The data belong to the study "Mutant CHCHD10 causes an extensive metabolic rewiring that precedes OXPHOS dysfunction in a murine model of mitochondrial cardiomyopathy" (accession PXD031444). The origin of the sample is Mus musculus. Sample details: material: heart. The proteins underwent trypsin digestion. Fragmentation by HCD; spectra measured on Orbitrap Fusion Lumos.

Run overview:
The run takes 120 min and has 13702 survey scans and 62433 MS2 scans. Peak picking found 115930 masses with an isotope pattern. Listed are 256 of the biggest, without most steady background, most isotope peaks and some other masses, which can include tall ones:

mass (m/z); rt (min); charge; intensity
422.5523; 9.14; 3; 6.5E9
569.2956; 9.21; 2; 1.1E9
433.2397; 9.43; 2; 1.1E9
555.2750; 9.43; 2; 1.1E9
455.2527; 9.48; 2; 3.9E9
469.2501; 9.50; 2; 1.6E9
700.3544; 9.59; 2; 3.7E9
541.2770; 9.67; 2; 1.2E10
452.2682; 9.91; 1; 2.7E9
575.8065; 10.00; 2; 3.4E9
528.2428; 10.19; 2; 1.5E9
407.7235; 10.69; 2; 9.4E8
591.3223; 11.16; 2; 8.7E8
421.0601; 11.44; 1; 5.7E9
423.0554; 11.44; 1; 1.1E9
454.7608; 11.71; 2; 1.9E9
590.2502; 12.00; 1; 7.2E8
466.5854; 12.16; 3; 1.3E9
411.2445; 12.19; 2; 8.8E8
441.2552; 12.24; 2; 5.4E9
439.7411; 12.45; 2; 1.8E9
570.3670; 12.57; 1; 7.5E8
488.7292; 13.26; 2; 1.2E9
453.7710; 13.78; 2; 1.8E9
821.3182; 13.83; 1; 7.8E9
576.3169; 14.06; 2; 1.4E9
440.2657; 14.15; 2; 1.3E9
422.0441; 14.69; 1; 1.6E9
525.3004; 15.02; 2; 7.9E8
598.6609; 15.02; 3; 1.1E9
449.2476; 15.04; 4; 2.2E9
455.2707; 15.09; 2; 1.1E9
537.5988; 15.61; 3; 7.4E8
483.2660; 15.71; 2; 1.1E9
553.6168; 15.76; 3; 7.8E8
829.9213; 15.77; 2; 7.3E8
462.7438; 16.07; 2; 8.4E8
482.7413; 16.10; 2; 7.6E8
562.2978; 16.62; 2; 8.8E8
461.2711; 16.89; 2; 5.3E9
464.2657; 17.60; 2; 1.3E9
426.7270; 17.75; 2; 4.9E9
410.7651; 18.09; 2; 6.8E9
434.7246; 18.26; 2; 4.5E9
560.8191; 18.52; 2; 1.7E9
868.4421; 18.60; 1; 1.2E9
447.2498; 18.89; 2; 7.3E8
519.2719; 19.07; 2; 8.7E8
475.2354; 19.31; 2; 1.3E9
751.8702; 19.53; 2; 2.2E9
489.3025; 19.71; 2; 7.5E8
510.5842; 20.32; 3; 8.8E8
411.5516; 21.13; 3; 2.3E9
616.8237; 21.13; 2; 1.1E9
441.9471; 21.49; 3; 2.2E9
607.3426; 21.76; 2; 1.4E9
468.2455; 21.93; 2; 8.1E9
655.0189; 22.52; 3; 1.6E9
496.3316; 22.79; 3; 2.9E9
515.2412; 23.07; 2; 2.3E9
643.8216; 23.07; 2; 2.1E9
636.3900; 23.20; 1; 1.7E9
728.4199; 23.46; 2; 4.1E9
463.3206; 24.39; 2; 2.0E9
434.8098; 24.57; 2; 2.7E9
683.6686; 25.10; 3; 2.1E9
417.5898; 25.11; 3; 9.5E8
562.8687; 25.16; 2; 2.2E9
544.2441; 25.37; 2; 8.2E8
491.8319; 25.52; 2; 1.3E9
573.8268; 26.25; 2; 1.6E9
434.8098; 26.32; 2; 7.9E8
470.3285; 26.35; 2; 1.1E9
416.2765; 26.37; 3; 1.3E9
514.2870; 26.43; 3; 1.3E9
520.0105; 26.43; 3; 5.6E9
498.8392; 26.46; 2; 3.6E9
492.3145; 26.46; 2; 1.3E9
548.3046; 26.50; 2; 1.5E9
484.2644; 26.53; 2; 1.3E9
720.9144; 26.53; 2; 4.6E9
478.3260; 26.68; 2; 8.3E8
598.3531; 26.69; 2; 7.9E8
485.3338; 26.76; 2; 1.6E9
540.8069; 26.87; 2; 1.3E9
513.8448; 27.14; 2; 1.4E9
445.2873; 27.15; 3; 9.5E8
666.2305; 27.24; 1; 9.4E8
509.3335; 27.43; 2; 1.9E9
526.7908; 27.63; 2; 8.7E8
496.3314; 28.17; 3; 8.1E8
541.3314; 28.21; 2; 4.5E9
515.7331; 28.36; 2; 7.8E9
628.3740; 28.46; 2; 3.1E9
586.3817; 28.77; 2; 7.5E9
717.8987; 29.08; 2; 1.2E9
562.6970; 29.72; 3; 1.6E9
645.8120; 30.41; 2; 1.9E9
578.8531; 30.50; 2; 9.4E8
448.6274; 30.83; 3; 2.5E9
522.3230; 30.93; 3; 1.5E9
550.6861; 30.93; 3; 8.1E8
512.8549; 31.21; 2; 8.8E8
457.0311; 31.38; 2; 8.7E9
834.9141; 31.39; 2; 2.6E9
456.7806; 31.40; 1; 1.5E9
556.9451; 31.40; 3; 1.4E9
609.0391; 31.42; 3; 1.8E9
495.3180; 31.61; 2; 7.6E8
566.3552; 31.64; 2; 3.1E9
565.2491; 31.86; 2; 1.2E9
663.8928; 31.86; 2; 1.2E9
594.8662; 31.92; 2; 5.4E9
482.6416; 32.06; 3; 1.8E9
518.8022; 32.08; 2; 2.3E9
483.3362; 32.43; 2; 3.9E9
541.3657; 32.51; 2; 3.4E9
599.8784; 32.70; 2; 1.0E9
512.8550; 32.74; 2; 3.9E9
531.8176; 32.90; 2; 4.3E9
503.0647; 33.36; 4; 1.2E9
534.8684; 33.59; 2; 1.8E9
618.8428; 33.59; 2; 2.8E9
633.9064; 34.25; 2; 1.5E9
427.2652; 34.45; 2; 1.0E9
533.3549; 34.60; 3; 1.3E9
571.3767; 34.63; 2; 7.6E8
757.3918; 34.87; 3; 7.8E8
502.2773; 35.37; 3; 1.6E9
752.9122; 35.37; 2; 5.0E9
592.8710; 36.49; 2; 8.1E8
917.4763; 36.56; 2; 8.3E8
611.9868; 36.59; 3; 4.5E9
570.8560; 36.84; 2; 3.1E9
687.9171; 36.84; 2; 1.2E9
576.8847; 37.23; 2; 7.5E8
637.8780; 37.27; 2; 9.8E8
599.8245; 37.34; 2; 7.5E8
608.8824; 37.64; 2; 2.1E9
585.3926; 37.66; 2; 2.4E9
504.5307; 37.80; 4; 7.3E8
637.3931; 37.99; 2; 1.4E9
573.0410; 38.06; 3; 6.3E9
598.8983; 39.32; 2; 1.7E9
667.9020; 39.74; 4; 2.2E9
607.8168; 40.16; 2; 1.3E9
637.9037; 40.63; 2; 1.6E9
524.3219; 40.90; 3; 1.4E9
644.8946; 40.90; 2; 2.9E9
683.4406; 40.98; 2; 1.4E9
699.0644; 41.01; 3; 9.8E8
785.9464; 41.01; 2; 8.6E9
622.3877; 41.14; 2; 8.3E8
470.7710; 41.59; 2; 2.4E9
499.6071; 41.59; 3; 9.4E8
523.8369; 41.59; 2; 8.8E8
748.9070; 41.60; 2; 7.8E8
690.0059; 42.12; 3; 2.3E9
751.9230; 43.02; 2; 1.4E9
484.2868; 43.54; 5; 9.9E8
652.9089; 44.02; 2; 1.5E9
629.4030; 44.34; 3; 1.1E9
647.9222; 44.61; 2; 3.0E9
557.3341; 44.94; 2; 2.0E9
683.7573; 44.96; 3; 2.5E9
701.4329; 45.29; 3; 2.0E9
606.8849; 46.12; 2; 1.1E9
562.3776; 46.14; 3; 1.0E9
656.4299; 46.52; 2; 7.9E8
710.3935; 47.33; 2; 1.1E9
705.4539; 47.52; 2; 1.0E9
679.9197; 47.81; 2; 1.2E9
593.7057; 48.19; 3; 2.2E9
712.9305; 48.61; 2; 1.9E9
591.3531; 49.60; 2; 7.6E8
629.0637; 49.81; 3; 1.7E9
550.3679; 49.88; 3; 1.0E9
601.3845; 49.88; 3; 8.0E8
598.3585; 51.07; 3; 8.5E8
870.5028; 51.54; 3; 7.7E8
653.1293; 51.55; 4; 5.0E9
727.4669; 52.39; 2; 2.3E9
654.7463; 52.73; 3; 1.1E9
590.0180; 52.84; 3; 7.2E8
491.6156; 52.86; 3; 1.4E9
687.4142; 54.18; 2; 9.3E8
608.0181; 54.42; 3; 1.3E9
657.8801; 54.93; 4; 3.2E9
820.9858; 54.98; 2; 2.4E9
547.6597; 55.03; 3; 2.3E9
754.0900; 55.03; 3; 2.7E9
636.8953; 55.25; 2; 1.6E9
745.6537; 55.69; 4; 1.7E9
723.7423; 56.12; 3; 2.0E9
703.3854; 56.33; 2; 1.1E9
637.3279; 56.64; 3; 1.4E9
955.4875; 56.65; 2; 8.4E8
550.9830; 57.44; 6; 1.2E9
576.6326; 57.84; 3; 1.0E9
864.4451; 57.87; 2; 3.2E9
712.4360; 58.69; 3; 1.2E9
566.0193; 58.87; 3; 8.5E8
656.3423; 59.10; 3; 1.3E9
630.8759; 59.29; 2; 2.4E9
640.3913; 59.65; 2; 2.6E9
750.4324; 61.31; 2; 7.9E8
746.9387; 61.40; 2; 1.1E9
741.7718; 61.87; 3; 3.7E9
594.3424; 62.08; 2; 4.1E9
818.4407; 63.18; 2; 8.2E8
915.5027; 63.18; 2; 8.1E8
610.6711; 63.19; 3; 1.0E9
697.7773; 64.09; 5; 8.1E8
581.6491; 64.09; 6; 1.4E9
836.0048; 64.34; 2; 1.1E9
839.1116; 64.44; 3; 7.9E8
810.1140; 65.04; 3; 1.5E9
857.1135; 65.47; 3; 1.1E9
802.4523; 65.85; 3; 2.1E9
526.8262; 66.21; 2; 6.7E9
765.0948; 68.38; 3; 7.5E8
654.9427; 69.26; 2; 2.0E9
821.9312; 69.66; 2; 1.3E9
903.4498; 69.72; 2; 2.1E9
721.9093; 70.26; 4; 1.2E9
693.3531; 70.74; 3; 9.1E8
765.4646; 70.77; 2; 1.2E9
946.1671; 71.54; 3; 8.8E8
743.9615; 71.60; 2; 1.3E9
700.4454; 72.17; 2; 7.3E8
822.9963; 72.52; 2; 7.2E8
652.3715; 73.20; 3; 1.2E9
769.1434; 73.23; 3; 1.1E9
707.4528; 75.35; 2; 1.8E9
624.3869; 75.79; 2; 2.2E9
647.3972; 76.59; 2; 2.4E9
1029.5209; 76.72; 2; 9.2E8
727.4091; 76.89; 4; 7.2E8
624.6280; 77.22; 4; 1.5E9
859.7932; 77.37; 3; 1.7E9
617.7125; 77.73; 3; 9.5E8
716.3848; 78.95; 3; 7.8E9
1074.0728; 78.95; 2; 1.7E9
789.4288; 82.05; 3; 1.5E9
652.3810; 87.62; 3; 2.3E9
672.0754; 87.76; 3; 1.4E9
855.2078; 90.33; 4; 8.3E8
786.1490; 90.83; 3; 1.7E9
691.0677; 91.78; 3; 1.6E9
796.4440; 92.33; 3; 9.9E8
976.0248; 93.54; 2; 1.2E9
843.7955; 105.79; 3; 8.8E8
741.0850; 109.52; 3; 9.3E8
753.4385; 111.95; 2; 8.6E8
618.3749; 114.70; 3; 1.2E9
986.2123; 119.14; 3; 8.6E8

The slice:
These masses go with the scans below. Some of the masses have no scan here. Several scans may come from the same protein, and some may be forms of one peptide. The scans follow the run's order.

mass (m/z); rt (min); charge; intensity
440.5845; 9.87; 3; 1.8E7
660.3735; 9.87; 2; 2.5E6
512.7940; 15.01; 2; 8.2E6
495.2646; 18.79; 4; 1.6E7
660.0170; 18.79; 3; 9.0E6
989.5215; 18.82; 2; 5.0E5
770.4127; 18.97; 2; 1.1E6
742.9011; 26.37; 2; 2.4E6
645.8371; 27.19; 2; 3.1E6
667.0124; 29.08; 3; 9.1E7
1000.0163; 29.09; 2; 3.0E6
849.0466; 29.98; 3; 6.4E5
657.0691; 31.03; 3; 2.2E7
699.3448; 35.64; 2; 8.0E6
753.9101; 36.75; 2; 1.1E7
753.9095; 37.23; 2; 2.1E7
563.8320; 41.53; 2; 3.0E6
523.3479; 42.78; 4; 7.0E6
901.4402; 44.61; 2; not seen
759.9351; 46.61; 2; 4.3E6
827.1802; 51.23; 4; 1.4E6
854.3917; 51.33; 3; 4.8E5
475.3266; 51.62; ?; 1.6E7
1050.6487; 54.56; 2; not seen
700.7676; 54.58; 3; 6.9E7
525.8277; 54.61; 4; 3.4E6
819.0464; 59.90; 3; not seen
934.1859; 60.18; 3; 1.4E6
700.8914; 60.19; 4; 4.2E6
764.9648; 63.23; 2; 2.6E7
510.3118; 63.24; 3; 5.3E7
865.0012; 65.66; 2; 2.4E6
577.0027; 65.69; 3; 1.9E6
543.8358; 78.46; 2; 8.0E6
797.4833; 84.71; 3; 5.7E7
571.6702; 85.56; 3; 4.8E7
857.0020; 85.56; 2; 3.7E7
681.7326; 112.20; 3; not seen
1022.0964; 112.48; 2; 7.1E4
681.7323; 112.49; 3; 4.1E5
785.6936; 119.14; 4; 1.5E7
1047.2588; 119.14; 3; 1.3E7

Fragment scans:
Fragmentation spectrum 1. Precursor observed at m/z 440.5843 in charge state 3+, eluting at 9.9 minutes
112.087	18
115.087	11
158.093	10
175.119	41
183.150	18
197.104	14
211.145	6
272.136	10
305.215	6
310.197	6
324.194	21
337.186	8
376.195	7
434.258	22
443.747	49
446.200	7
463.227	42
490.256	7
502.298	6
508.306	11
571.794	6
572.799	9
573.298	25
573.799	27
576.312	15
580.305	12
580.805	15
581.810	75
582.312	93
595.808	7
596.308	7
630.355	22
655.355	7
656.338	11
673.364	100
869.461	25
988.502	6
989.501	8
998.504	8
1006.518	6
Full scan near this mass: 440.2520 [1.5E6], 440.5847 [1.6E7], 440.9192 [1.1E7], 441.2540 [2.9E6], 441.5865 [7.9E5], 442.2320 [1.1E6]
ID: (tmtpro)-EGRPISSNR (confident)
From: Papilin (Papln, Q9EPX2)
Assignments: 112.087: immonium R-NH3, 158.093: y1-NH3, 175.119: y1, 183.150: PI-CO internal, 211.145: PI internal, 272.136: y2-NH3, 305.215: intact tag, 324.194: b3++, 337.186: y6++, 376.195: y3, 434.258: b1, 443.747: y8++, 446.200: y4-NH3, 463.227: y4, 576.312: y5, 630.355: b3-NH3, 655.355: y6-H2O, 656.338: y6-NH3, 673.364: y6, 869.461: y8-NH3

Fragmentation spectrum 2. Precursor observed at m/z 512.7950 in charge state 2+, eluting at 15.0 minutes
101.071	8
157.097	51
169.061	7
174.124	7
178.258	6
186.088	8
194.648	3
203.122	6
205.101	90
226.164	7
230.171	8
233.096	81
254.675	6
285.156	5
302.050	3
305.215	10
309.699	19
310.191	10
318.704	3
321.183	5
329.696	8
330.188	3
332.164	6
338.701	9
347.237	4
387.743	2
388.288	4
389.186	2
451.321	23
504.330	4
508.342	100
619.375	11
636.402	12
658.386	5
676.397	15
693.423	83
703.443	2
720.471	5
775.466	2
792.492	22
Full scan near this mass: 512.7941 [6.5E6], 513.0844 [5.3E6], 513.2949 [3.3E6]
ID: TMVGQGK(tmtpro) (confident)
From: Delta-1-pyrroline-5-carboxylate dehydrogenase, mitochondrial (Aldh4a1, Q8CHT0)
Assignments: 101.071: immonium Q, 157.097: VG internal, 186.088: GQ internal, 205.101: a2, 233.096: b2, 285.156: VGQ internal, 305.215: intact tag, 332.164: b3, 338.701: y4-NH3++, 389.186: b4, 451.321: y1, 508.342: y2, 619.375: y3-NH3, 636.402: y3, 676.397: y4-NH3, 693.423: y4, 775.466: y5-NH3, 792.492: y5

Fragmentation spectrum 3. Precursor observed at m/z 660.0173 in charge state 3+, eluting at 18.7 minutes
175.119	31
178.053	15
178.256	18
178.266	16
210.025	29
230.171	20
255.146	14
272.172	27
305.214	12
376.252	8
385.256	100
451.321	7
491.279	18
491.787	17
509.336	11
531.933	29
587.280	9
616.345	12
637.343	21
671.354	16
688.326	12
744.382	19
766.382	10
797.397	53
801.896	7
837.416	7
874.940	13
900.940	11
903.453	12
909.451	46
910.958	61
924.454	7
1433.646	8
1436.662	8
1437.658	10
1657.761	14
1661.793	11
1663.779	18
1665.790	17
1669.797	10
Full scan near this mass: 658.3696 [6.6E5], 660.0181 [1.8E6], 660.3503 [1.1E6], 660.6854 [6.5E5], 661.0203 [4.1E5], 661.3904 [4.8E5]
ID: (tmtpro)-ADC(cam)K(tmtpro)EEHDIPR (confident)
From: Inorganic pyrophosphatase 2, mitochondrial (Ppa2, Q91VM9)
Assignments: 175.119: y1, 255.146: y2-NH3, 272.172: y2, 305.214: intact tag, 376.252: b1, 385.256: y3, 491.279: b2, 637.343: y5, 671.354: b6++, 744.382: y9++, 766.382: y6, 797.397: b8++, 801.896: y10++, 837.416: DC(cam)K(tmtpro)E internal

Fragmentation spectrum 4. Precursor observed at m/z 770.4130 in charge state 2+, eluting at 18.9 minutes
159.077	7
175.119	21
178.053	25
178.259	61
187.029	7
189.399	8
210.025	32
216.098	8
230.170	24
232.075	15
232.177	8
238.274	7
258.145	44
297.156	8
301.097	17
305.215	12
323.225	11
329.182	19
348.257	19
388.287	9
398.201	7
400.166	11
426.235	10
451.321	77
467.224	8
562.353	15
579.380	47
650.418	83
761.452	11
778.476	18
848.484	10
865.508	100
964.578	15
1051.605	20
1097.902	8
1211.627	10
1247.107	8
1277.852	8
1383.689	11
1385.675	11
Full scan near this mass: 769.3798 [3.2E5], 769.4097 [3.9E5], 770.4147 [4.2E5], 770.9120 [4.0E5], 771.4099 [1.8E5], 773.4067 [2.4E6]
ID: TGVAC(cam)SVSQAQK(tmtpro) (confident)
From: Large ribosomal subunit protein uL6 (Rpl9, P51410)
Assignments: 159.077: b2, 216.098: SQ internal, 232.075: AC(cam) internal, 258.145: b3, 305.215: intact tag, 329.182: b4, 451.321: y1, 562.353: y2-NH3, 579.380: y2, 650.418: y3, 761.452: y4-NH3, 778.476: y4, 848.484: y5-NH3, 865.508: y5, 964.578: y6, 1051.605: y7

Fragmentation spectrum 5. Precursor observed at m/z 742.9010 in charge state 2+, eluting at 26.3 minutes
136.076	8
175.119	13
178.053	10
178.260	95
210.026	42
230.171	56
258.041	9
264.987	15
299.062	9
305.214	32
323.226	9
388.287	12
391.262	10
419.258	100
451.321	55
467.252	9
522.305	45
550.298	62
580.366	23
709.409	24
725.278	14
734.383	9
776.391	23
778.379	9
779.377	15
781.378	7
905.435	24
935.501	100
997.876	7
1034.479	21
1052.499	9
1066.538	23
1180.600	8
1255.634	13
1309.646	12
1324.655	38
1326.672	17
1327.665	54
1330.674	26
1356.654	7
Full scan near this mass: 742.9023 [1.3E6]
ID: (tmtpro)-NMPEEEK(tmtpro) (confident)
From: Tetratricopeptide repeat protein 1 (Ttc1, Q91Z38)
Assignments: 305.214: intact tag, 391.262: a1, 419.258: b1, 451.321: y1, 522.305: a2, 550.298: b2, 580.366: y2, 709.409: y3, 734.383: precursor-NH3++, 776.391: b4, 905.435: b5, 935.501: y5, 1034.479: b6, 1066.538: y6

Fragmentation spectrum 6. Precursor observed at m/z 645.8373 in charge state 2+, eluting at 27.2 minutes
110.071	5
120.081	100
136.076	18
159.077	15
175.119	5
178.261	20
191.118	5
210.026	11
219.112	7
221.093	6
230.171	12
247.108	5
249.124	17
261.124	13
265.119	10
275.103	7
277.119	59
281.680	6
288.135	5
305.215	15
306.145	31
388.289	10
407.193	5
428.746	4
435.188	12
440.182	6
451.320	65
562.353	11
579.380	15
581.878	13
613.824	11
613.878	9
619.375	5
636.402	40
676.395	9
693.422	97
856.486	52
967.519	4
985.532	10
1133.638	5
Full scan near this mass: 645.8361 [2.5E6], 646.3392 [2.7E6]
ID: SAFEYGGQK(tmtpro) (confident)
From: Delta-1-pyrroline-5-carboxylate dehydrogenase, mitochondrial (Aldh4a1, Q8CHT0)
Assignments: 120.081: immonium F, 136.076: immonium Y, 159.077: b2, 191.118: AF-CO internal, 219.112: AF internal, 221.093: YG internal, 249.124: FE-CO internal, 277.119: FE internal, 288.135: b3-H2O, 305.215: intact tag, 306.145: b3, 407.193: a4, 428.746: y5++, 435.188: b4, 440.182: FEY internal, 451.320: y1, 562.353: y2-NH3, 579.380: y2, 619.375: y3-NH3, 636.402: y3, 676.395: y4-NH3, 693.422: y4, 856.486: y5, 967.519: y6-H2O, 985.532: y6

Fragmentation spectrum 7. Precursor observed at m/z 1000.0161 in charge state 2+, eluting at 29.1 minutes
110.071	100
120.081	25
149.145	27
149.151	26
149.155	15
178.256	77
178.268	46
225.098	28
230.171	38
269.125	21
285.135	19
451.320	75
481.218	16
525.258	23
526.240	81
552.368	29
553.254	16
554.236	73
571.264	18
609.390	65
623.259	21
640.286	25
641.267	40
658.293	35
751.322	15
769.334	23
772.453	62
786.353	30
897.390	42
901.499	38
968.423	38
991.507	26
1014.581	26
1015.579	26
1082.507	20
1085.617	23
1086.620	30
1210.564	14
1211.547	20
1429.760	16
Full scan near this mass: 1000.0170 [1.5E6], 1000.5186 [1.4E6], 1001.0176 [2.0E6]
ID: QGTFHSQQALEYGTK(tmtpro) (confident)
From: Succinate--CoA ligase [ADP/GDP-forming] subunit alpha, mitochondrial (Suclg1, Q9WUM5)
Assignments: 110.071: immonium H, 120.081: immonium F, 225.098: HS internal, 269.125: b3-H2O, 285.135: FH internal, 451.320: y1, 481.218: HSQQ internal, 552.368: y2, 553.254: b5-H2O, 554.236: b5-NH3, 571.264: b5, 609.390: y3, 640.286: b6-H2O, 641.267: b6-NH3, 658.293: b6, 769.334: b7-NH3, 772.453: y4, 786.353: b7, 897.390: b8-NH3, 901.499: y5, 968.423: b9-NH3, 991.507: precursor-NH3++, 1014.581: y6, 1015.579: y6 M+1, 1085.617: y7, 1086.620: y7 M+1

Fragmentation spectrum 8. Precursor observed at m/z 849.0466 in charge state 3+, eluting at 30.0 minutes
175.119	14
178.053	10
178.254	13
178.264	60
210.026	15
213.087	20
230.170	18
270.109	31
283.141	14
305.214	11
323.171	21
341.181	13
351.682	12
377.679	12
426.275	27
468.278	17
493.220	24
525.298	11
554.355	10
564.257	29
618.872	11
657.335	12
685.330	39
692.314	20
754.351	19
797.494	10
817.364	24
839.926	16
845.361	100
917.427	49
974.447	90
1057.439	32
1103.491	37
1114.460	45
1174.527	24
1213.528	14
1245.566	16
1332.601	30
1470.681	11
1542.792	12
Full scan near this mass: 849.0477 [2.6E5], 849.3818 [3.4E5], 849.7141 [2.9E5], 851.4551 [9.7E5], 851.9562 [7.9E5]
ID: (tmtpro)-YGC(cam)C(cam)PDGVSAAEGPQQAGC(cam)TR (confident)
From: Papilin (Papln, Q9EPX2)
Assignments: 175.119: y1, 213.087: PD internal, 270.109: PDG internal, 283.141: GPQ internal, 305.214: intact tag, 468.278: b1, 493.220: y4, 525.298: b2, 564.257: y5, 657.335: a3, 685.330: b3, 692.314: y6, 817.364: a4, 845.361: b4, 917.427: y8, 974.447: y9, 1057.439: b6, 1103.491: y10, 1114.460: b7, 1174.527: y11, 1213.528: b8, 1245.566: y12, 1332.601: y13, 1470.681: y15-H2O

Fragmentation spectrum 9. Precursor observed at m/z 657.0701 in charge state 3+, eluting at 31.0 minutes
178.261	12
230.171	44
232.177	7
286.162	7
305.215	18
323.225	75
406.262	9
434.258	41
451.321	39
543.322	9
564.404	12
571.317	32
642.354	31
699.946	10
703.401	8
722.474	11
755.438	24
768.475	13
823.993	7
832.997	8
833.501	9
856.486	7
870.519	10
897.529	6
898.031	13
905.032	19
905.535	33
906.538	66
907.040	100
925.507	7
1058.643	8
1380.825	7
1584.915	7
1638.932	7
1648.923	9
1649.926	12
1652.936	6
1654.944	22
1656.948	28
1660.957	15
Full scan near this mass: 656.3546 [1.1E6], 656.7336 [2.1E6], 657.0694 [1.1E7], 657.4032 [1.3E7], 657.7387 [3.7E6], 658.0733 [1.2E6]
ID: (tmtpro)-EHALAQAE(-h2o)LLK(tmtpro)R (unlikely)
From: Secretory carrier-associated membrane protein 1 (Scamp1, Q8K021), if the peptide is right
Assignments: 286.162: b2++, 305.215: intact tag, 406.262: a1, 434.258: b1, 543.322: a2, 571.317: b2, 642.354: b3, 699.946: y10++, 755.438: b4, 768.475: y11++

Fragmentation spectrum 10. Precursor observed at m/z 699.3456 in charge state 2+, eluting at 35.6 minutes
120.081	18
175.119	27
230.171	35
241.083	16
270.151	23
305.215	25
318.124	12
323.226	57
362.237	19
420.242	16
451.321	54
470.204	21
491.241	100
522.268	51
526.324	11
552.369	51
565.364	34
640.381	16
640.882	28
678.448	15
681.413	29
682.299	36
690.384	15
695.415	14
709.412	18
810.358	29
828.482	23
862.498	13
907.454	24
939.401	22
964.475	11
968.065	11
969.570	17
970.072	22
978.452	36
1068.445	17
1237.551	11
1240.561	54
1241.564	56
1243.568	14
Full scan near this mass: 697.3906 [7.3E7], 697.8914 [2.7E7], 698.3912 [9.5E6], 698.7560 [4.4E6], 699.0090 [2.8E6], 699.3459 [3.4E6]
ID: (tmtpro)-DIC(cam)VDGVC(cam)R (confident)
From: Papilin (Papln, Q9EPX2)
Assignments: 175.119: y1, 305.215: intact tag, 318.124: y2-NH3, 420.242: b1, 491.241: y4, 907.454: b5, 964.475: b6, 978.452: y8

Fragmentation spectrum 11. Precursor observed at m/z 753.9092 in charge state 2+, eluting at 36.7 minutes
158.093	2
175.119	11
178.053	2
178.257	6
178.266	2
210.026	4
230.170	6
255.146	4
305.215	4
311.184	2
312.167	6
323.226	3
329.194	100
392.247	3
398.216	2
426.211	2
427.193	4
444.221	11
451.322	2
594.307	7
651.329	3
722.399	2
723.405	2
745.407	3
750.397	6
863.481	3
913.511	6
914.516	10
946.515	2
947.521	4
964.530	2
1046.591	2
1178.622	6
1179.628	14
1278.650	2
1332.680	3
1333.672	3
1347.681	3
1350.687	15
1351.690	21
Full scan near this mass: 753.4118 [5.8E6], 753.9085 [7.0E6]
ID: (tmtpro)-SSDPRMLSGPR (probable)
From: Papilin (Papln, Q9EPX2)
Assignments: 158.093: y1-NH3, 175.119: y1, 255.146: y2-NH3, 305.215: intact tag, 311.184: y3-H2O, 312.167: y3-NH3, 329.194: y3, 392.247: b1, 398.216: y4-H2O, 594.307: b3, 913.511: y8, 1178.622: b8

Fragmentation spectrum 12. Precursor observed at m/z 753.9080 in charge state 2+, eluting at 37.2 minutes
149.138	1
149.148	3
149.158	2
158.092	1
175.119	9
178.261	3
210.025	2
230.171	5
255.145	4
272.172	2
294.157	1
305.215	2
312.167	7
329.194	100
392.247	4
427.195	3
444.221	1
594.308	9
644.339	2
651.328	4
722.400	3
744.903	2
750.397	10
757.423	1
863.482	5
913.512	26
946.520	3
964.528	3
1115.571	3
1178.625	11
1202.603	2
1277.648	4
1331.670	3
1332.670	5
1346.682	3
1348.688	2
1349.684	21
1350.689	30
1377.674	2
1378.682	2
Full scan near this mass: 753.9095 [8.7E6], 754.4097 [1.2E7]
Same precursor as scan 11. Shared peaks include that scan's b1, b3, b8, y1, y3 and y8.
ID: (tmtpro)-SSDPRMLSGPR (confident)
From: Papilin (Papln, Q9EPX2)
Assignments: 158.092: y1-NH3, 175.119: y1, 255.145: y2-NH3, 272.172: y2, 305.215: intact tag, 312.167: y3-NH3, 329.194: y3, 392.247: b1, 594.308: b3, 744.903: precursor-H2O++, 913.512: y8, 1115.571: y10, 1178.625: b8

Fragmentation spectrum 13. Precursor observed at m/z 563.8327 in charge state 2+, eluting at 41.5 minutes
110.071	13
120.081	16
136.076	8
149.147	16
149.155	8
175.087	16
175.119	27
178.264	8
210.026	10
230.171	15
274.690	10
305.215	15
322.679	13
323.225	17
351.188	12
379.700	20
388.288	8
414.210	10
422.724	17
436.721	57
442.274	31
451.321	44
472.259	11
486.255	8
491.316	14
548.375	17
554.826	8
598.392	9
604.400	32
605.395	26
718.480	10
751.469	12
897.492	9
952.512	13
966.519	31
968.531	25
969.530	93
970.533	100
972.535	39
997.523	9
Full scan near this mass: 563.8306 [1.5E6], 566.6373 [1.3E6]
ID: (tmtpro)-SVLFSNR (probable)
From: Tetratricopeptide repeat protein 1 (Ttc1, Q91Z38)
Assignments: 120.081: immonium F, 175.119: y1, 305.215: intact tag, 491.316: b2, 554.826: precursor-H2O++, 604.400: b3, 751.469: b4

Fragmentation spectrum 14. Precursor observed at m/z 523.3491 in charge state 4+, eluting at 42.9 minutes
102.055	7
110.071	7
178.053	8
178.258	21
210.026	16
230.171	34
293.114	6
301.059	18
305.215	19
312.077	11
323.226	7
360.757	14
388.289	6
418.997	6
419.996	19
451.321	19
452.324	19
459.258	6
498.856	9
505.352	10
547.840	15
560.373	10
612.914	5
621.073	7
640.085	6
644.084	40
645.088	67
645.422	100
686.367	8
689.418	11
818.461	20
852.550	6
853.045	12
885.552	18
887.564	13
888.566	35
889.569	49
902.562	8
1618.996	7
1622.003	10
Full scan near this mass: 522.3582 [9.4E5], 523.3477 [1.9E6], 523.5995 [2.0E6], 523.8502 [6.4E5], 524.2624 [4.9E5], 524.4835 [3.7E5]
ID: (tmtpro)-K(tmtpro)EIDIK(tmtpro)K(tmtpro) (probable)
From: T-complex protein 1 subunit gamma (Cct3, P80318)
Assignments: 102.055: immonium E, 305.215: intact tag, 451.321: y1, 498.856: y3++, 547.840: b4++, 612.914: y5++

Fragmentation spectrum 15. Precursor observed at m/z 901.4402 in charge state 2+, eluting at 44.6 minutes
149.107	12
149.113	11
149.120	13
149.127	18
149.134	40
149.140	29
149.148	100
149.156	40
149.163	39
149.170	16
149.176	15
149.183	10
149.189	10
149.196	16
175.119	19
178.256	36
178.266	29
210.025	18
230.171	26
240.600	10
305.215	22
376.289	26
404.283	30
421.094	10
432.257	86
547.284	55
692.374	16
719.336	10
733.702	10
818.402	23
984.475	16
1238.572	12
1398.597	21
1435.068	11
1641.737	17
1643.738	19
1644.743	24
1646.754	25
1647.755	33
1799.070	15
ID: (tmtpro)-VC(cam)QYEVGDDLSGR (confident)
From: Spectrin alpha chain, non-erythrocytic 1 (Sptan1, A3KGU9)
Assignments: 175.119: y1, 305.215: intact tag, 376.289: a1, 404.283: b1, 432.257: y4, 547.284: y5, 692.374: b3, 719.336: y7, 818.402: y8, 984.475: b5, 1238.572: y11, 1398.597: y12

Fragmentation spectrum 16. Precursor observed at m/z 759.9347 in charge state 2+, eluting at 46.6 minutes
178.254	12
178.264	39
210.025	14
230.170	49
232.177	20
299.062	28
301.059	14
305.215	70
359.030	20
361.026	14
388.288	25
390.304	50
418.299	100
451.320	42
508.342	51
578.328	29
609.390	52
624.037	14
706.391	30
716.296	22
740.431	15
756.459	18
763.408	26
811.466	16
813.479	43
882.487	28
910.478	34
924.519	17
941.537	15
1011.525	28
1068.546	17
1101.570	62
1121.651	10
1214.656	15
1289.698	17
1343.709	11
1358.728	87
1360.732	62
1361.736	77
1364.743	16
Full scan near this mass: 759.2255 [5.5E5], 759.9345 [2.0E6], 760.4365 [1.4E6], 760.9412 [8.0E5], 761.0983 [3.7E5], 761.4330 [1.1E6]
ID: (tmtpro)-IC(cam)QGFTGK(tmtpro) (confident)
From: Succinate--CoA ligase [ADP/GDP-forming] subunit alpha, mitochondrial (Suclg1, Q9WUM5)
Assignments: 305.215: intact tag, 390.304: a1, 418.299: b1, 451.320: y1, 508.342: y2, 578.328: b2, 609.390: y3, 706.391: b3, 756.459: y4, 763.408: b4, 813.479: y5, 882.487: a5, 910.478: b5, 924.519: y6-NH3, 941.537: y6, 1011.525: b6, 1068.546: b7, 1101.570: y7

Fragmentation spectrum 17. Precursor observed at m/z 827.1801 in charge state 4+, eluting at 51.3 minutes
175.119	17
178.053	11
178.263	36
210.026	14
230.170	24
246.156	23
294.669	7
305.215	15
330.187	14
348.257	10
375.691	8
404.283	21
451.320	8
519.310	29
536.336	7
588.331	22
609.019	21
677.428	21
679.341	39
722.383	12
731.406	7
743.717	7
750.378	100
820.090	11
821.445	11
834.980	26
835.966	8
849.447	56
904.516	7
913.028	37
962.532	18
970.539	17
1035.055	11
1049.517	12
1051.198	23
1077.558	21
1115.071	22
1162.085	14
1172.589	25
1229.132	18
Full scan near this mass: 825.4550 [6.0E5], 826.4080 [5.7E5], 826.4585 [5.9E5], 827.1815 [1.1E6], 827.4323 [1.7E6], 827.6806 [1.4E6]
ID: (tmtpro)-VDC(cam)AVLDC(cam)EDGVAEN(deam)K(tmtpro)K(tmtpro)NEAR (probable)
From: Citramalyl-CoA lyase, mitochondrial (Clybl, Q8R4N0)
Assignments: 175.119: y1, 246.156: y2, 305.215: intact tag, 404.283: b1, 519.310: b2, 609.019: y11+++, 677.428: y6++, 679.341: b3, 722.383: a4, 743.717: y14+++, 750.378: b4, 834.980: y9++, 849.447: b5, 904.516: y5-NH3, 913.028: y11++, 962.532: b6, 970.539: y12++, 1035.055: y13++, 1077.558: b7, 1115.071: y14++, 1172.589: y15++, 1229.132: y16++

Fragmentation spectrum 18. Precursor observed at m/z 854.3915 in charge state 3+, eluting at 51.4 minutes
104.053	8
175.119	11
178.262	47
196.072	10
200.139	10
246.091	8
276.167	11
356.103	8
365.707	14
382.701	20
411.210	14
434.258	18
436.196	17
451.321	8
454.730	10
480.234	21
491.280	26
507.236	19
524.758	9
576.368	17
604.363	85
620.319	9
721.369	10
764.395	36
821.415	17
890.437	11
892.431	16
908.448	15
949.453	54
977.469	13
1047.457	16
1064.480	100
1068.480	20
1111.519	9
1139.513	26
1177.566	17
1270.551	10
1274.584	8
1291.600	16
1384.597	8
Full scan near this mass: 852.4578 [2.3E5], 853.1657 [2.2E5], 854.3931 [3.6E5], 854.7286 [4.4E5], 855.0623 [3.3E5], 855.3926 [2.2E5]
ID: none found

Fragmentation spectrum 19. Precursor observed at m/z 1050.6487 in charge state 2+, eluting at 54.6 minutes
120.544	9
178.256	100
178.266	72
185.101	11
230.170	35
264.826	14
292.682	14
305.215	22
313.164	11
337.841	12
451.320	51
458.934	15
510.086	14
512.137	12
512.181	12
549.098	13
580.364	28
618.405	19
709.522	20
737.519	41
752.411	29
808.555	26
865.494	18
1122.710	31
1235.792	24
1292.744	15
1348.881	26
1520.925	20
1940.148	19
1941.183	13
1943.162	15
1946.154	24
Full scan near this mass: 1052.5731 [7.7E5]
ID: (tmtpro)-K(tmtpro)ATVNLLGDEK(tmtpro) (confident)
From: Receptor expression-enhancing protein (Reep5, G3X8R0)
Assignments: 305.215: intact tag, 451.320: y1, 580.364: y2, 618.405: b6++, 709.522: a1, 737.519: b1, 752.411: y4, 808.555: b2, 865.494: y5, 1122.710: b5, 1235.792: b6, 1292.744: y9, 1348.881: b7, 1520.925: b9

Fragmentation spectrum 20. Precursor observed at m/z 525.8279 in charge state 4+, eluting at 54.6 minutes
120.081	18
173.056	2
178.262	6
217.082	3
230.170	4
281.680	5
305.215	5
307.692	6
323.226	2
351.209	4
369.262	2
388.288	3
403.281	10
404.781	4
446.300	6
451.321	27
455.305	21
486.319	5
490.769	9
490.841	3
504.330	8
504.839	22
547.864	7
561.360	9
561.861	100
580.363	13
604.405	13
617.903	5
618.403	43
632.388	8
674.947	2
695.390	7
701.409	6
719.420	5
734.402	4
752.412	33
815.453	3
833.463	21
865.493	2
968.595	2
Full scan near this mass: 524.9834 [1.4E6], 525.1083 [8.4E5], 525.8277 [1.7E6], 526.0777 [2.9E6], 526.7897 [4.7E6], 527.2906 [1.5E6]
The same neutral mass as scan 19, in a different charge state and at about the same time. Recurring here: scan 19's b6++, y1, y2, y4 and y5.
ID: (tmtpro)-K(tmtpro)ATVNLLGDEK(tmtpro) (confident)
From: Receptor expression-enhancing protein (Reep5, G3X8R0)
Assignments: 173.056: GD internal, 281.680: y2-H2O++, 305.215: intact tag, 369.262: b1++, 404.781: b2++, 446.300: b3-H2O++, 451.321: y1, 455.305: b3++, 504.839: b4++, 561.861: b5++, 580.363: y2, 618.403: b6++, 674.947: b7++, 695.390: y3, 734.402: y4-H2O, 752.412: y4, 865.493: y5

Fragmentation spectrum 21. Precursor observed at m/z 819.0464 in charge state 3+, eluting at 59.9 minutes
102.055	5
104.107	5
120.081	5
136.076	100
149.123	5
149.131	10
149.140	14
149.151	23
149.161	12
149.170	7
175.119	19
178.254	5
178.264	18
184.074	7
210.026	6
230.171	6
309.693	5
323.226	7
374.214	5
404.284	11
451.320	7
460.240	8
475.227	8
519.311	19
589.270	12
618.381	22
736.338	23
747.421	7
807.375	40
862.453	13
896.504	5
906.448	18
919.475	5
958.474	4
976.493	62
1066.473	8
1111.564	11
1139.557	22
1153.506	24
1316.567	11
ID: (tmtpro)-VDVEDGGYYSC(cam)VAFNGQDR (confident)
From: Papilin (Papln, Q9EPX2)
Assignments: 102.055: immonium E, 120.081: immonium F, 136.076: immonium Y, 175.119: y1, 404.284: b1, 475.227: y4, 519.311: b2, 589.270: y5, 618.381: b3, 736.338: y6, 747.421: b4, 807.375: y7, 862.453: b5, 906.448: y8, 919.475: b6, 958.474: b7-H2O, 976.493: b7, 1066.473: y9, 1111.564: a8, 1139.557: b8, 1153.506: y10, 1316.567: y11

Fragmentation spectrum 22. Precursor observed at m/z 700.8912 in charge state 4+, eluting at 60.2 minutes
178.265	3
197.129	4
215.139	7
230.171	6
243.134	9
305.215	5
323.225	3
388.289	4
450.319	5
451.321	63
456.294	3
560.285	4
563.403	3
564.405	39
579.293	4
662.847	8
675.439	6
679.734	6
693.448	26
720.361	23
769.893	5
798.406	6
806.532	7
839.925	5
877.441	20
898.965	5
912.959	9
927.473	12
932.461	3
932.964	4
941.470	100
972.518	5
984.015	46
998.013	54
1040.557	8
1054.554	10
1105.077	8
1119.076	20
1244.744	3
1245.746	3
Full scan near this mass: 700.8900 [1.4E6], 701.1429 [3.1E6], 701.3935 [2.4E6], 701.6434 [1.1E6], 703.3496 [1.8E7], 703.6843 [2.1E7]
ID: IVSRPEELREDDVGTGAGLLEIK(tmtpro) (confident)
From: T-complex protein 1 subunit gamma (Cct3, P80318)
Assignments: 215.139: EL-CO internal, 243.134: EL internal, 305.215: intact tag, 451.321: y1, 456.294: b4, 564.405: y2, 662.847: b11++, 675.439: y3-H2O, 693.448: y3, 720.361: b12++, 769.893: b13++, 798.406: b14++, 806.532: y4, 839.925: b15-H2O++, 877.441: b16++, 912.959: b17++, 932.461: b18-H2O++, 932.964: b18-NH3++, 941.470: b18++, 998.013: b19++, 1054.554: b20++, 1119.076: b21++, 1245.746: y10-NH3

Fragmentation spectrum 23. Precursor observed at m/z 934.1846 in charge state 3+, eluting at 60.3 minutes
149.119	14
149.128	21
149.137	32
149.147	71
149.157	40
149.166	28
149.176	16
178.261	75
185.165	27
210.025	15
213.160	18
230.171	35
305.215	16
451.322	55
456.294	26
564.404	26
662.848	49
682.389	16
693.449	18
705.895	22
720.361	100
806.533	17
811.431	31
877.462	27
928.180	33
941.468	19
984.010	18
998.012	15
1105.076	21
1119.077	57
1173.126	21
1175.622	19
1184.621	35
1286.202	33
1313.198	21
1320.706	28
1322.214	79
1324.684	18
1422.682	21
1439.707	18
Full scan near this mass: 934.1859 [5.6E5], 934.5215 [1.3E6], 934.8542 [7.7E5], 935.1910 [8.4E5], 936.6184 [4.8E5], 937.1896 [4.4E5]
The same neutral mass as scan 22, in a different charge state and at about the same time. Shared peaks include scan 22's b12++, b18++, b19++, b21++, y1, y2, y3 and y4.
ID: IVSRPEELREDDVGTGAGLLEIK(tmtpro) (confident)
From: T-complex protein 1 subunit gamma (Cct3, P80318)
Assignments: 185.165: a2, 213.160: b2, 305.215: intact tag, 451.322: y1, 456.294: b4, 564.404: y2, 662.848: b11++, 682.389: b6, 693.449: y3, 720.361: b12++, 806.533: y4, 811.431: b7, 928.180: precursor-H2O+++, 941.468: b18++, 998.012: b19++, 1119.077: b21++, 1173.126: y19++, 1175.622: b22++, 1324.684: b11, 1422.682: b12-NH3, 1439.707: b12

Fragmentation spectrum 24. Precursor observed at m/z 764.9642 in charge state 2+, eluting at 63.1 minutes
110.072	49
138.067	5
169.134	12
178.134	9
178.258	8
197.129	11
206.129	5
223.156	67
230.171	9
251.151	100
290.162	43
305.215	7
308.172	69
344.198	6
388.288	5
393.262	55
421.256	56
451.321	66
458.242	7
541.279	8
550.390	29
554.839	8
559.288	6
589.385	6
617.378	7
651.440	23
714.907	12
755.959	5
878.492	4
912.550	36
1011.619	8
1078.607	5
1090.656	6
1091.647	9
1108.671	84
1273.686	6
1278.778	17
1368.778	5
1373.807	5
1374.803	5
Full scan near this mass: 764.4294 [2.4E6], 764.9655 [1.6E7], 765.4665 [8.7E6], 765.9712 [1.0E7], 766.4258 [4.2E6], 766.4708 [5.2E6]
ID: HLGLPVFNTVK(tmtpro) (confident)
From: Succinate--CoA ligase [ADP/GDP-forming] subunit alpha, mitochondrial (Suclg1, Q9WUM5)
Assignments: 110.072: immonium H, 169.134: PV-CO internal, 197.129: PV internal, 223.156: a2, 251.151: b2, 290.162: b3-H2O, 305.215: intact tag, 308.172: b3, 344.198: PVF internal, 393.262: a4, 421.256: b4, 451.321: y1, 458.242: PVFN internal, 550.390: y2, 554.839: y7++, 559.288: PVFNT internal, 589.385: a6, 617.378: b6, 651.440: y3, 755.959: precursor-H2O++, 878.492: b8, 912.550: y5, 1011.619: y6, 1078.607: b10, 1090.656: y7-H2O, 1091.647: y7-NH3, 1108.671: y7, 1278.778: y9

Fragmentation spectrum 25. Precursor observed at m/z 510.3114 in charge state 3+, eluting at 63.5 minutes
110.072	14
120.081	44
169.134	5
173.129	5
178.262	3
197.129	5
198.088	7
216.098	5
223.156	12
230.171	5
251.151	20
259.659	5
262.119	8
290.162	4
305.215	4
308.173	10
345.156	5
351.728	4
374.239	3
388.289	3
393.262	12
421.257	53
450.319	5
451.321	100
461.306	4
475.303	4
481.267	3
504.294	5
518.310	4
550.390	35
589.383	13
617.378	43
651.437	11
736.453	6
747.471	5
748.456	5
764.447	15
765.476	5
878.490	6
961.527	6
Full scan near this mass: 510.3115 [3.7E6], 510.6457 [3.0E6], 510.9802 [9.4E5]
Same neutral mass as scan 24, at another charge and at about the same time. Recurring here: scan 24's b2, b3, b4, b6, b8, y1, y2 and y3.
ID: HLGLPVFNTVK(tmtpro) (confident)
From: Succinate--CoA ligase [ADP/GDP-forming] subunit alpha, mitochondrial (Suclg1, Q9WUM5)
Assignments: 110.072: immonium H, 120.081: immonium F, 169.134: PV-CO internal, 197.129: PV internal, 198.088: NT-H2O internal, 216.098: NT internal, 223.156: a2, 251.151: b2, 259.659: b5++, 262.119: FN internal, 290.162: b3-H2O, 305.215: intact tag, 308.173: b3, 374.239: y4-H2O++, 393.262: a4, 421.257: b4, 451.321: y1, 481.267: b9-H2O++, 518.310: b5, 550.390: y2, 589.383: a6, 617.378: b6, 651.437: y3, 736.453: a7, 747.471: y4-H2O, 748.456: y4-NH3, 764.447: b7, 765.476: y4, 878.490: b8, 961.527: b9-H2O

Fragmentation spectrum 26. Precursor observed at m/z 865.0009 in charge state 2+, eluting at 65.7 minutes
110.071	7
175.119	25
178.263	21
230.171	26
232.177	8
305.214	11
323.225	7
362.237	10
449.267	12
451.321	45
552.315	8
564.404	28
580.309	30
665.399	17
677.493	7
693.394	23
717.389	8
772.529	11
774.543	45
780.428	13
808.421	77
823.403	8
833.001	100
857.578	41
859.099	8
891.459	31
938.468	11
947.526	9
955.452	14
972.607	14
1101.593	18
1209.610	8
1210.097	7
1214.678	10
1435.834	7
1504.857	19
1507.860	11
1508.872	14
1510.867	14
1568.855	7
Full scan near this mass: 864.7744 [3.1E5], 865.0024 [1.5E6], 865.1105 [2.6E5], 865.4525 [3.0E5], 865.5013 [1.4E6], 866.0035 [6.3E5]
ID: (tmtpro)-GSMIDM(ox)PLLK(tmtpro) (confident)
From: Citramalyl-CoA lyase, mitochondrial (Clybl, Q8R4N0)
Assignments: 305.214: intact tag, 362.237: b1, 449.267: b2, 451.321: y1, 552.315: a3, 564.404: y2, 580.309: b3, 665.399: a4, 677.493: y3, 693.394: b4, 774.543: y4, 780.428: a5, 808.421: b5, 833.001: precursor-CH4SO++, 857.578: y5-CH4SO, 891.459: b6-CH4SO, 955.452: b6, 972.607: y6-CH4SO, 1101.593: b8-CH4SO, 1214.678: b9-CH4SO

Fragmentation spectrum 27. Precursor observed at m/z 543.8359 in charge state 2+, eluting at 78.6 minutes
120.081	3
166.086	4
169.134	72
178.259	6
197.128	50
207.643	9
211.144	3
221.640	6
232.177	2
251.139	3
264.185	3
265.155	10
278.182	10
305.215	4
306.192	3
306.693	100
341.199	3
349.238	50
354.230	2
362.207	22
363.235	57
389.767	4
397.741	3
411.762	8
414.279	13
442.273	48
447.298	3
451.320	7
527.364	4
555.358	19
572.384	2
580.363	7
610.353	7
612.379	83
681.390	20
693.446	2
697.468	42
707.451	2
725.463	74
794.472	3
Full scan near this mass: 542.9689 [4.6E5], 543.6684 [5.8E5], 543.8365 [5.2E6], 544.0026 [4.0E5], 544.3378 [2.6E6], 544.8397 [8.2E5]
ID: (tmtpro)-HLGLPVF (confident)
From: Succinate--CoA ligase [ADP/GDP-forming] subunit alpha, mitochondrial (Suclg1, Q9WUM5)
Assignments: 120.081: immonium F, 166.086: y1, 169.134: PV-CO internal, 197.128: PV internal, 211.144: LP internal, 265.155: y2, 305.215: intact tag, 354.230: b4-H2O++, 362.207: y3, 363.235: b4++, 411.762: b5++, 414.279: a1, 442.273: b1, 527.364: a2, 555.358: b2, 612.379: b3, 697.468: a4, 707.451: b4-H2O, 725.463: b4

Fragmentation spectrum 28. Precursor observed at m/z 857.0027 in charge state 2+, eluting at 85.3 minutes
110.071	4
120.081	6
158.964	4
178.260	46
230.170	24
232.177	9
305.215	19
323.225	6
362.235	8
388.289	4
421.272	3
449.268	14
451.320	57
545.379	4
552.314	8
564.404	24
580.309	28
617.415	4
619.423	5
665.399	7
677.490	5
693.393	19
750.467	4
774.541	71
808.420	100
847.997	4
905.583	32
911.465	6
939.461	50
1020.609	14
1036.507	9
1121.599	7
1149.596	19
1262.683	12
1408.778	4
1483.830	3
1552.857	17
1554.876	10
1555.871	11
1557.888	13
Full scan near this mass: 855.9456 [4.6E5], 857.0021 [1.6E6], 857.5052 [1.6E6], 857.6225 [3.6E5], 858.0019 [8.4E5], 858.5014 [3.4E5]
Relative to scan 26, this peptide measures about 16.00 Da lighter. Recurring here: that scan's b2, b3, b4, b5, y1, y2, y3 and y4. Shifted by that mass: scan 26's b6 to 939.461.
ID: (tmtpro)-GSMIDMPLLK(tmtpro) (confident)
From: Citramalyl-CoA lyase, mitochondrial (Clybl, Q8R4N0)
Assignments: 305.215: intact tag, 362.235: b1, 421.272: a2, 449.268: b2, 451.320: y1, 552.314: a3, 564.404: y2, 580.309: b3, 665.399: a4, 677.490: y3, 693.393: b4, 774.541: y4, 808.420: b5, 847.997: precursor-H2O++, 905.583: y5, 911.465: a6, 939.461: b6, 1020.609: y6, 1036.507: b7, 1121.599: a8, 1149.596: b8, 1262.683: b9

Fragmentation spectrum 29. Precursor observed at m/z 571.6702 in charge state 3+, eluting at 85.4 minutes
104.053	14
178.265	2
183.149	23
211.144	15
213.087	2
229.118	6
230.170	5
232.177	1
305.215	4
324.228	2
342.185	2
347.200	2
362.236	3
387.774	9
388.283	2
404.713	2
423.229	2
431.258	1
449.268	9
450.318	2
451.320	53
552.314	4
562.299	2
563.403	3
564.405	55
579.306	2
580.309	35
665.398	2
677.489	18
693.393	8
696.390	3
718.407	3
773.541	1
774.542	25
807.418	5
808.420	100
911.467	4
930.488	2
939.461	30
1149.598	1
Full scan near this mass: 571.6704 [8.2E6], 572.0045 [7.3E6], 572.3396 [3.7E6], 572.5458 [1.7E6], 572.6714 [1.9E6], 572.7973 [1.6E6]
The same neutral mass as scan 28, in a different charge state and at about the same time. Shared peaks include scan 28's b4, b5, b6, b8, y1, y2, y3 and y4.
ID: (tmtpro)-GSMIDMPLLK(tmtpro) (confident)
From: Citramalyl-CoA lyase, mitochondrial (Clybl, Q8R4N0)
Assignments: 104.053: immonium M, 183.149: PL-CO internal, 211.144: PL internal, 229.118: ID internal, 305.215: intact tag, 324.228: PLL internal, 342.185: MPL internal, 362.236: b1, 387.774: y4++, 431.258: b2-H2O, 449.268: b2, 451.320: y1, 552.314: a3, 562.299: b3-H2O, 564.405: y2, 580.309: b3, 665.398: a4, 677.489: y3, 693.393: b4, 774.542: y4, 808.420: b5, 911.467: a6, 939.461: b6, 1149.598: b8

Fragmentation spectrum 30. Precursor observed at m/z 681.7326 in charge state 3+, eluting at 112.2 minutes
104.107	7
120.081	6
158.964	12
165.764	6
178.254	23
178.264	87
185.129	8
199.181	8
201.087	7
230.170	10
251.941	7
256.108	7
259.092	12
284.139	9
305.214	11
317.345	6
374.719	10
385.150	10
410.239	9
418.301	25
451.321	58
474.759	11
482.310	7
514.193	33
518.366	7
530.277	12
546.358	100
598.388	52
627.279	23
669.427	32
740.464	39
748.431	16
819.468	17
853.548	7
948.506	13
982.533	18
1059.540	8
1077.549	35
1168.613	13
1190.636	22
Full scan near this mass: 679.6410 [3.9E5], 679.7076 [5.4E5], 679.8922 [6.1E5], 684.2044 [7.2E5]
ID: (tmtpro)-IQW(ox)AEELIAAFK(tmtpro) (probable)
From: Citramalyl-CoA lyase, mitochondrial (Clybl, Q8R4N0)
Assignments: 120.081: immonium F, 185.129: IA internal, 201.087: AE internal, 259.092: EE internal, 305.214: intact tag, 418.301: b1, 451.321: y1, 518.366: a2, 546.358: b2, 598.388: y2, 669.427: y3, 740.464: y4, 748.431: b3, 819.468: b4, 853.548: y5, 948.506: b5, 1059.540: b6-H2O, 1077.549: b6, 1190.636: b7

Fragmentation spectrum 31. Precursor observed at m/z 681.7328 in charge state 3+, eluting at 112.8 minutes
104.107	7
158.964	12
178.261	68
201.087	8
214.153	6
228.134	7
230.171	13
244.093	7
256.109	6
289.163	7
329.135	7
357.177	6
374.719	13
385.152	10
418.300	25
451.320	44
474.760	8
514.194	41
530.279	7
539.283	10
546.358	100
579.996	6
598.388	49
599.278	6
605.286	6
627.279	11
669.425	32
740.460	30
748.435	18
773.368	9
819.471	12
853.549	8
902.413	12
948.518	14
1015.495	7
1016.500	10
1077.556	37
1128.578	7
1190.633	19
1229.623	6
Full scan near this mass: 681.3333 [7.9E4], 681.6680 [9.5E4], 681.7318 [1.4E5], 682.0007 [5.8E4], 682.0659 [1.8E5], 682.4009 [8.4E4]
Same precursor as scan 30. Shared peaks include that scan's b5, b6, b7, y1, y2, y3, y4 and y5.
ID: (tmtpro)-IQW(ox)AEELIAAFK(tmtpro) (probable)
From: Citramalyl-CoA lyase, mitochondrial (Clybl, Q8R4N0)
Assignments: 201.087: AE internal, 418.300: b1, 451.320: y1, 546.358: b2, 598.388: y2, 669.425: y3, 740.460: y4, 748.435: b3, 819.471: b4, 853.549: y5, 948.518: b5, 1077.556: b6, 1190.633: b7

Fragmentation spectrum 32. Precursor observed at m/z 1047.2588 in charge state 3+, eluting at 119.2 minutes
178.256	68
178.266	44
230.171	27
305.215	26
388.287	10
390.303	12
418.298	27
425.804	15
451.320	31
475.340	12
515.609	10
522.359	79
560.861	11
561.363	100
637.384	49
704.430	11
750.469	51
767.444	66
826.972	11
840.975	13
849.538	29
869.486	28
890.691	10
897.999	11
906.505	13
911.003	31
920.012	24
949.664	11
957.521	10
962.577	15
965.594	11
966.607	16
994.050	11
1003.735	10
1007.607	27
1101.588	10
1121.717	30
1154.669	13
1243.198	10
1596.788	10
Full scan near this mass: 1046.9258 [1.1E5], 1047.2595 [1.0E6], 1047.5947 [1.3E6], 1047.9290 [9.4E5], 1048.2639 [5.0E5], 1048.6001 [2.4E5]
ID: (tmtpro)-IK(tmtpro)VGDPAEDFGTFFSAVIDAK(tmtpro) (confident)
From: Delta-1-pyrroline-5-carboxylate dehydrogenase, mitochondrial (Aldh4a1, Q8CHT0)
Assignments: 305.215: intact tag, 390.303: a1, 418.298: b1, 425.804: b2++, 451.320: y1, 475.340: b3++, 522.359: y2, 561.363: b5++, 637.384: y3, 704.430: K(tmtpro)VGD internal, 750.469: y4, 767.444: b9++, 840.975: b10++, 849.538: y5, 869.486: b11++, 911.003: b12-H2O++, 920.012: b12++, 949.664: b3, 1007.607: y7, 1101.588: b15-H2O++, 1121.717: b5, 1154.669: y8

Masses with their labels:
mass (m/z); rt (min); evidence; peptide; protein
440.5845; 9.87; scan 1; (tmtpro)-EGRPISSNR; Papln
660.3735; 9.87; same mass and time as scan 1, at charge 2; (tmtpro)-EGRPISSNR; Papln
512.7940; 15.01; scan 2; TMVGQGK(tmtpro); Aldh4a1
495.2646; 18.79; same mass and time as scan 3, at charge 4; (tmtpro)-ADC(cam)K(tmtpro)EEHDIPR; Ppa2
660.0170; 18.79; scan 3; (tmtpro)-ADC(cam)K(tmtpro)EEHDIPR; Ppa2
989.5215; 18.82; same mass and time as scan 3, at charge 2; (tmtpro)-ADC(cam)K(tmtpro)EEHDIPR; Ppa2
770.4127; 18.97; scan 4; TGVAC(cam)SVSQAQK(tmtpro); Rpl9
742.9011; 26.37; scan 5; (tmtpro)-NMPEEEK(tmtpro); Ttc1
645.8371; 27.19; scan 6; SAFEYGGQK(tmtpro); Aldh4a1
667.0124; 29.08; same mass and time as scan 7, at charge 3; QGTFHSQQALEYGTK(tmtpro); Suclg1
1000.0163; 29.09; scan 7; QGTFHSQQALEYGTK(tmtpro); Suclg1
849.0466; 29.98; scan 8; (tmtpro)-YGC(cam)C(cam)PDGVSAAEGPQQAGC(cam)TR; Papln
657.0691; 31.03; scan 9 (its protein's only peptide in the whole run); (tmtpro)-EHALAQAE(-h2o)LLK(tmtpro)R (only a guess); Scamp1, if the peptide is right (rests on one peptide)
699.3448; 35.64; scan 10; (tmtpro)-DIC(cam)VDGVC(cam)R; Papln
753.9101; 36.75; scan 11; (tmtpro)-SSDPRMLSGPR; Papln
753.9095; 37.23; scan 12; (tmtpro)-SSDPRMLSGPR; Papln
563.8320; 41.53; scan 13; (tmtpro)-SVLFSNR; Ttc1
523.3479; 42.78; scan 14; (tmtpro)-K(tmtpro)EIDIK(tmtpro)K(tmtpro); Cct3
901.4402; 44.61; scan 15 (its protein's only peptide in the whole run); (tmtpro)-VC(cam)QYEVGDDLSGR; Sptan1 (rests on one peptide)
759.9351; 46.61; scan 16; (tmtpro)-IC(cam)QGFTGK(tmtpro); Suclg1
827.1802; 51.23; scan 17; (tmtpro)-VDC(cam)AVLDC(cam)EDGVAEN(deam)K(tmtpro)K(tmtpro)NEAR; Clybl
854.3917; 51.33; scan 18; unknown; -
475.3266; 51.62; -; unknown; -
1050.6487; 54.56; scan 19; (tmtpro)-K(tmtpro)ATVNLLGDEK(tmtpro); Reep5
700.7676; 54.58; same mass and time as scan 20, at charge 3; (tmtpro)-K(tmtpro)ATVNLLGDEK(tmtpro); Reep5
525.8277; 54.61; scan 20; (tmtpro)-K(tmtpro)ATVNLLGDEK(tmtpro); Reep5
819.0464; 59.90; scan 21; (tmtpro)-VDVEDGGYYSC(cam)VAFNGQDR; Papln
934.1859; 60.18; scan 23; IVSRPEELREDDVGTGAGLLEIK(tmtpro); Cct3
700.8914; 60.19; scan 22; IVSRPEELREDDVGTGAGLLEIK(tmtpro); Cct3
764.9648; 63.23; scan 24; HLGLPVFNTVK(tmtpro); Suclg1
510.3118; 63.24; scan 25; HLGLPVFNTVK(tmtpro); Suclg1
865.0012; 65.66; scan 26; (tmtpro)-GSMIDM(ox)PLLK(tmtpro); Clybl
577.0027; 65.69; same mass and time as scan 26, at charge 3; (tmtpro)-GSMIDM(ox)PLLK(tmtpro); Clybl
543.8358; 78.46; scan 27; (tmtpro)-HLGLPVF; Suclg1
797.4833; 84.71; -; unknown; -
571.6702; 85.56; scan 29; (tmtpro)-GSMIDMPLLK(tmtpro); Clybl
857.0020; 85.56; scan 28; (tmtpro)-GSMIDMPLLK(tmtpro); Clybl
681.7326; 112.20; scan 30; (tmtpro)-IQW(ox)AEELIAAFK(tmtpro); Clybl
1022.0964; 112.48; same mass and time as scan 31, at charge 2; (tmtpro)-IQW(ox)AEELIAAFK(tmtpro); Clybl
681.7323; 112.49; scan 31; (tmtpro)-IQW(ox)AEELIAAFK(tmtpro); Clybl
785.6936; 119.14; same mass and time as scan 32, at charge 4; (tmtpro)-IK(tmtpro)VGDPAEDFGTFFSAVIDAK(tmtpro); Aldh4a1
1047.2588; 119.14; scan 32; (tmtpro)-IK(tmtpro)VGDPAEDFGTFFSAVIDAK(tmtpro); Aldh4a1

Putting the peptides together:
- Scans 1, 8, 10, 11, 12 and 21: 5 peptides of Papilin (Papln, Q9EPX2). These scans cover residues 148-156, 555-565, 659-679, 941-949 and 1102-1120 of its 1280 residues.
- Scans 2, 6 and 32: 3 peptides of Delta-1-pyrroline-5-carboxylate dehydrogenase, mitochondrial (Aldh4a1, Q8CHT0). These scans cover residues 146-152, 338-346 and 374-394 of its 562 residues.
- Scans 5 and 13: 2 peptides of Tetratricopeptide repeat protein 1 (Ttc1, Q91Z38). These scans cover residues 103-109 and 155-161 of its 292 residues.
- Scans 7, 16, 24, 25 and 27: 4 peptides of Succinate--CoA ligase [ADP/GDP-forming] subunit alpha, mitochondrial (Suclg1, Q9WUM5). These scans cover residues 59-81 and 95-105 of its 346 residues.
- Scans 14, 22 and 23: 2 peptides of T-complex protein 1 subunit gamma (Cct3, P80318). These scans cover residues 191-197 and 331-353 of its 545 residues.
- Scans 17, 26, 28, 29, 30 and 31: 3 peptides of Citramalyl-CoA lyase, mitochondrial (Clybl, Q8R4N0). These scans cover residues 65-85, 289-300 and 314-323 of its 338 residues.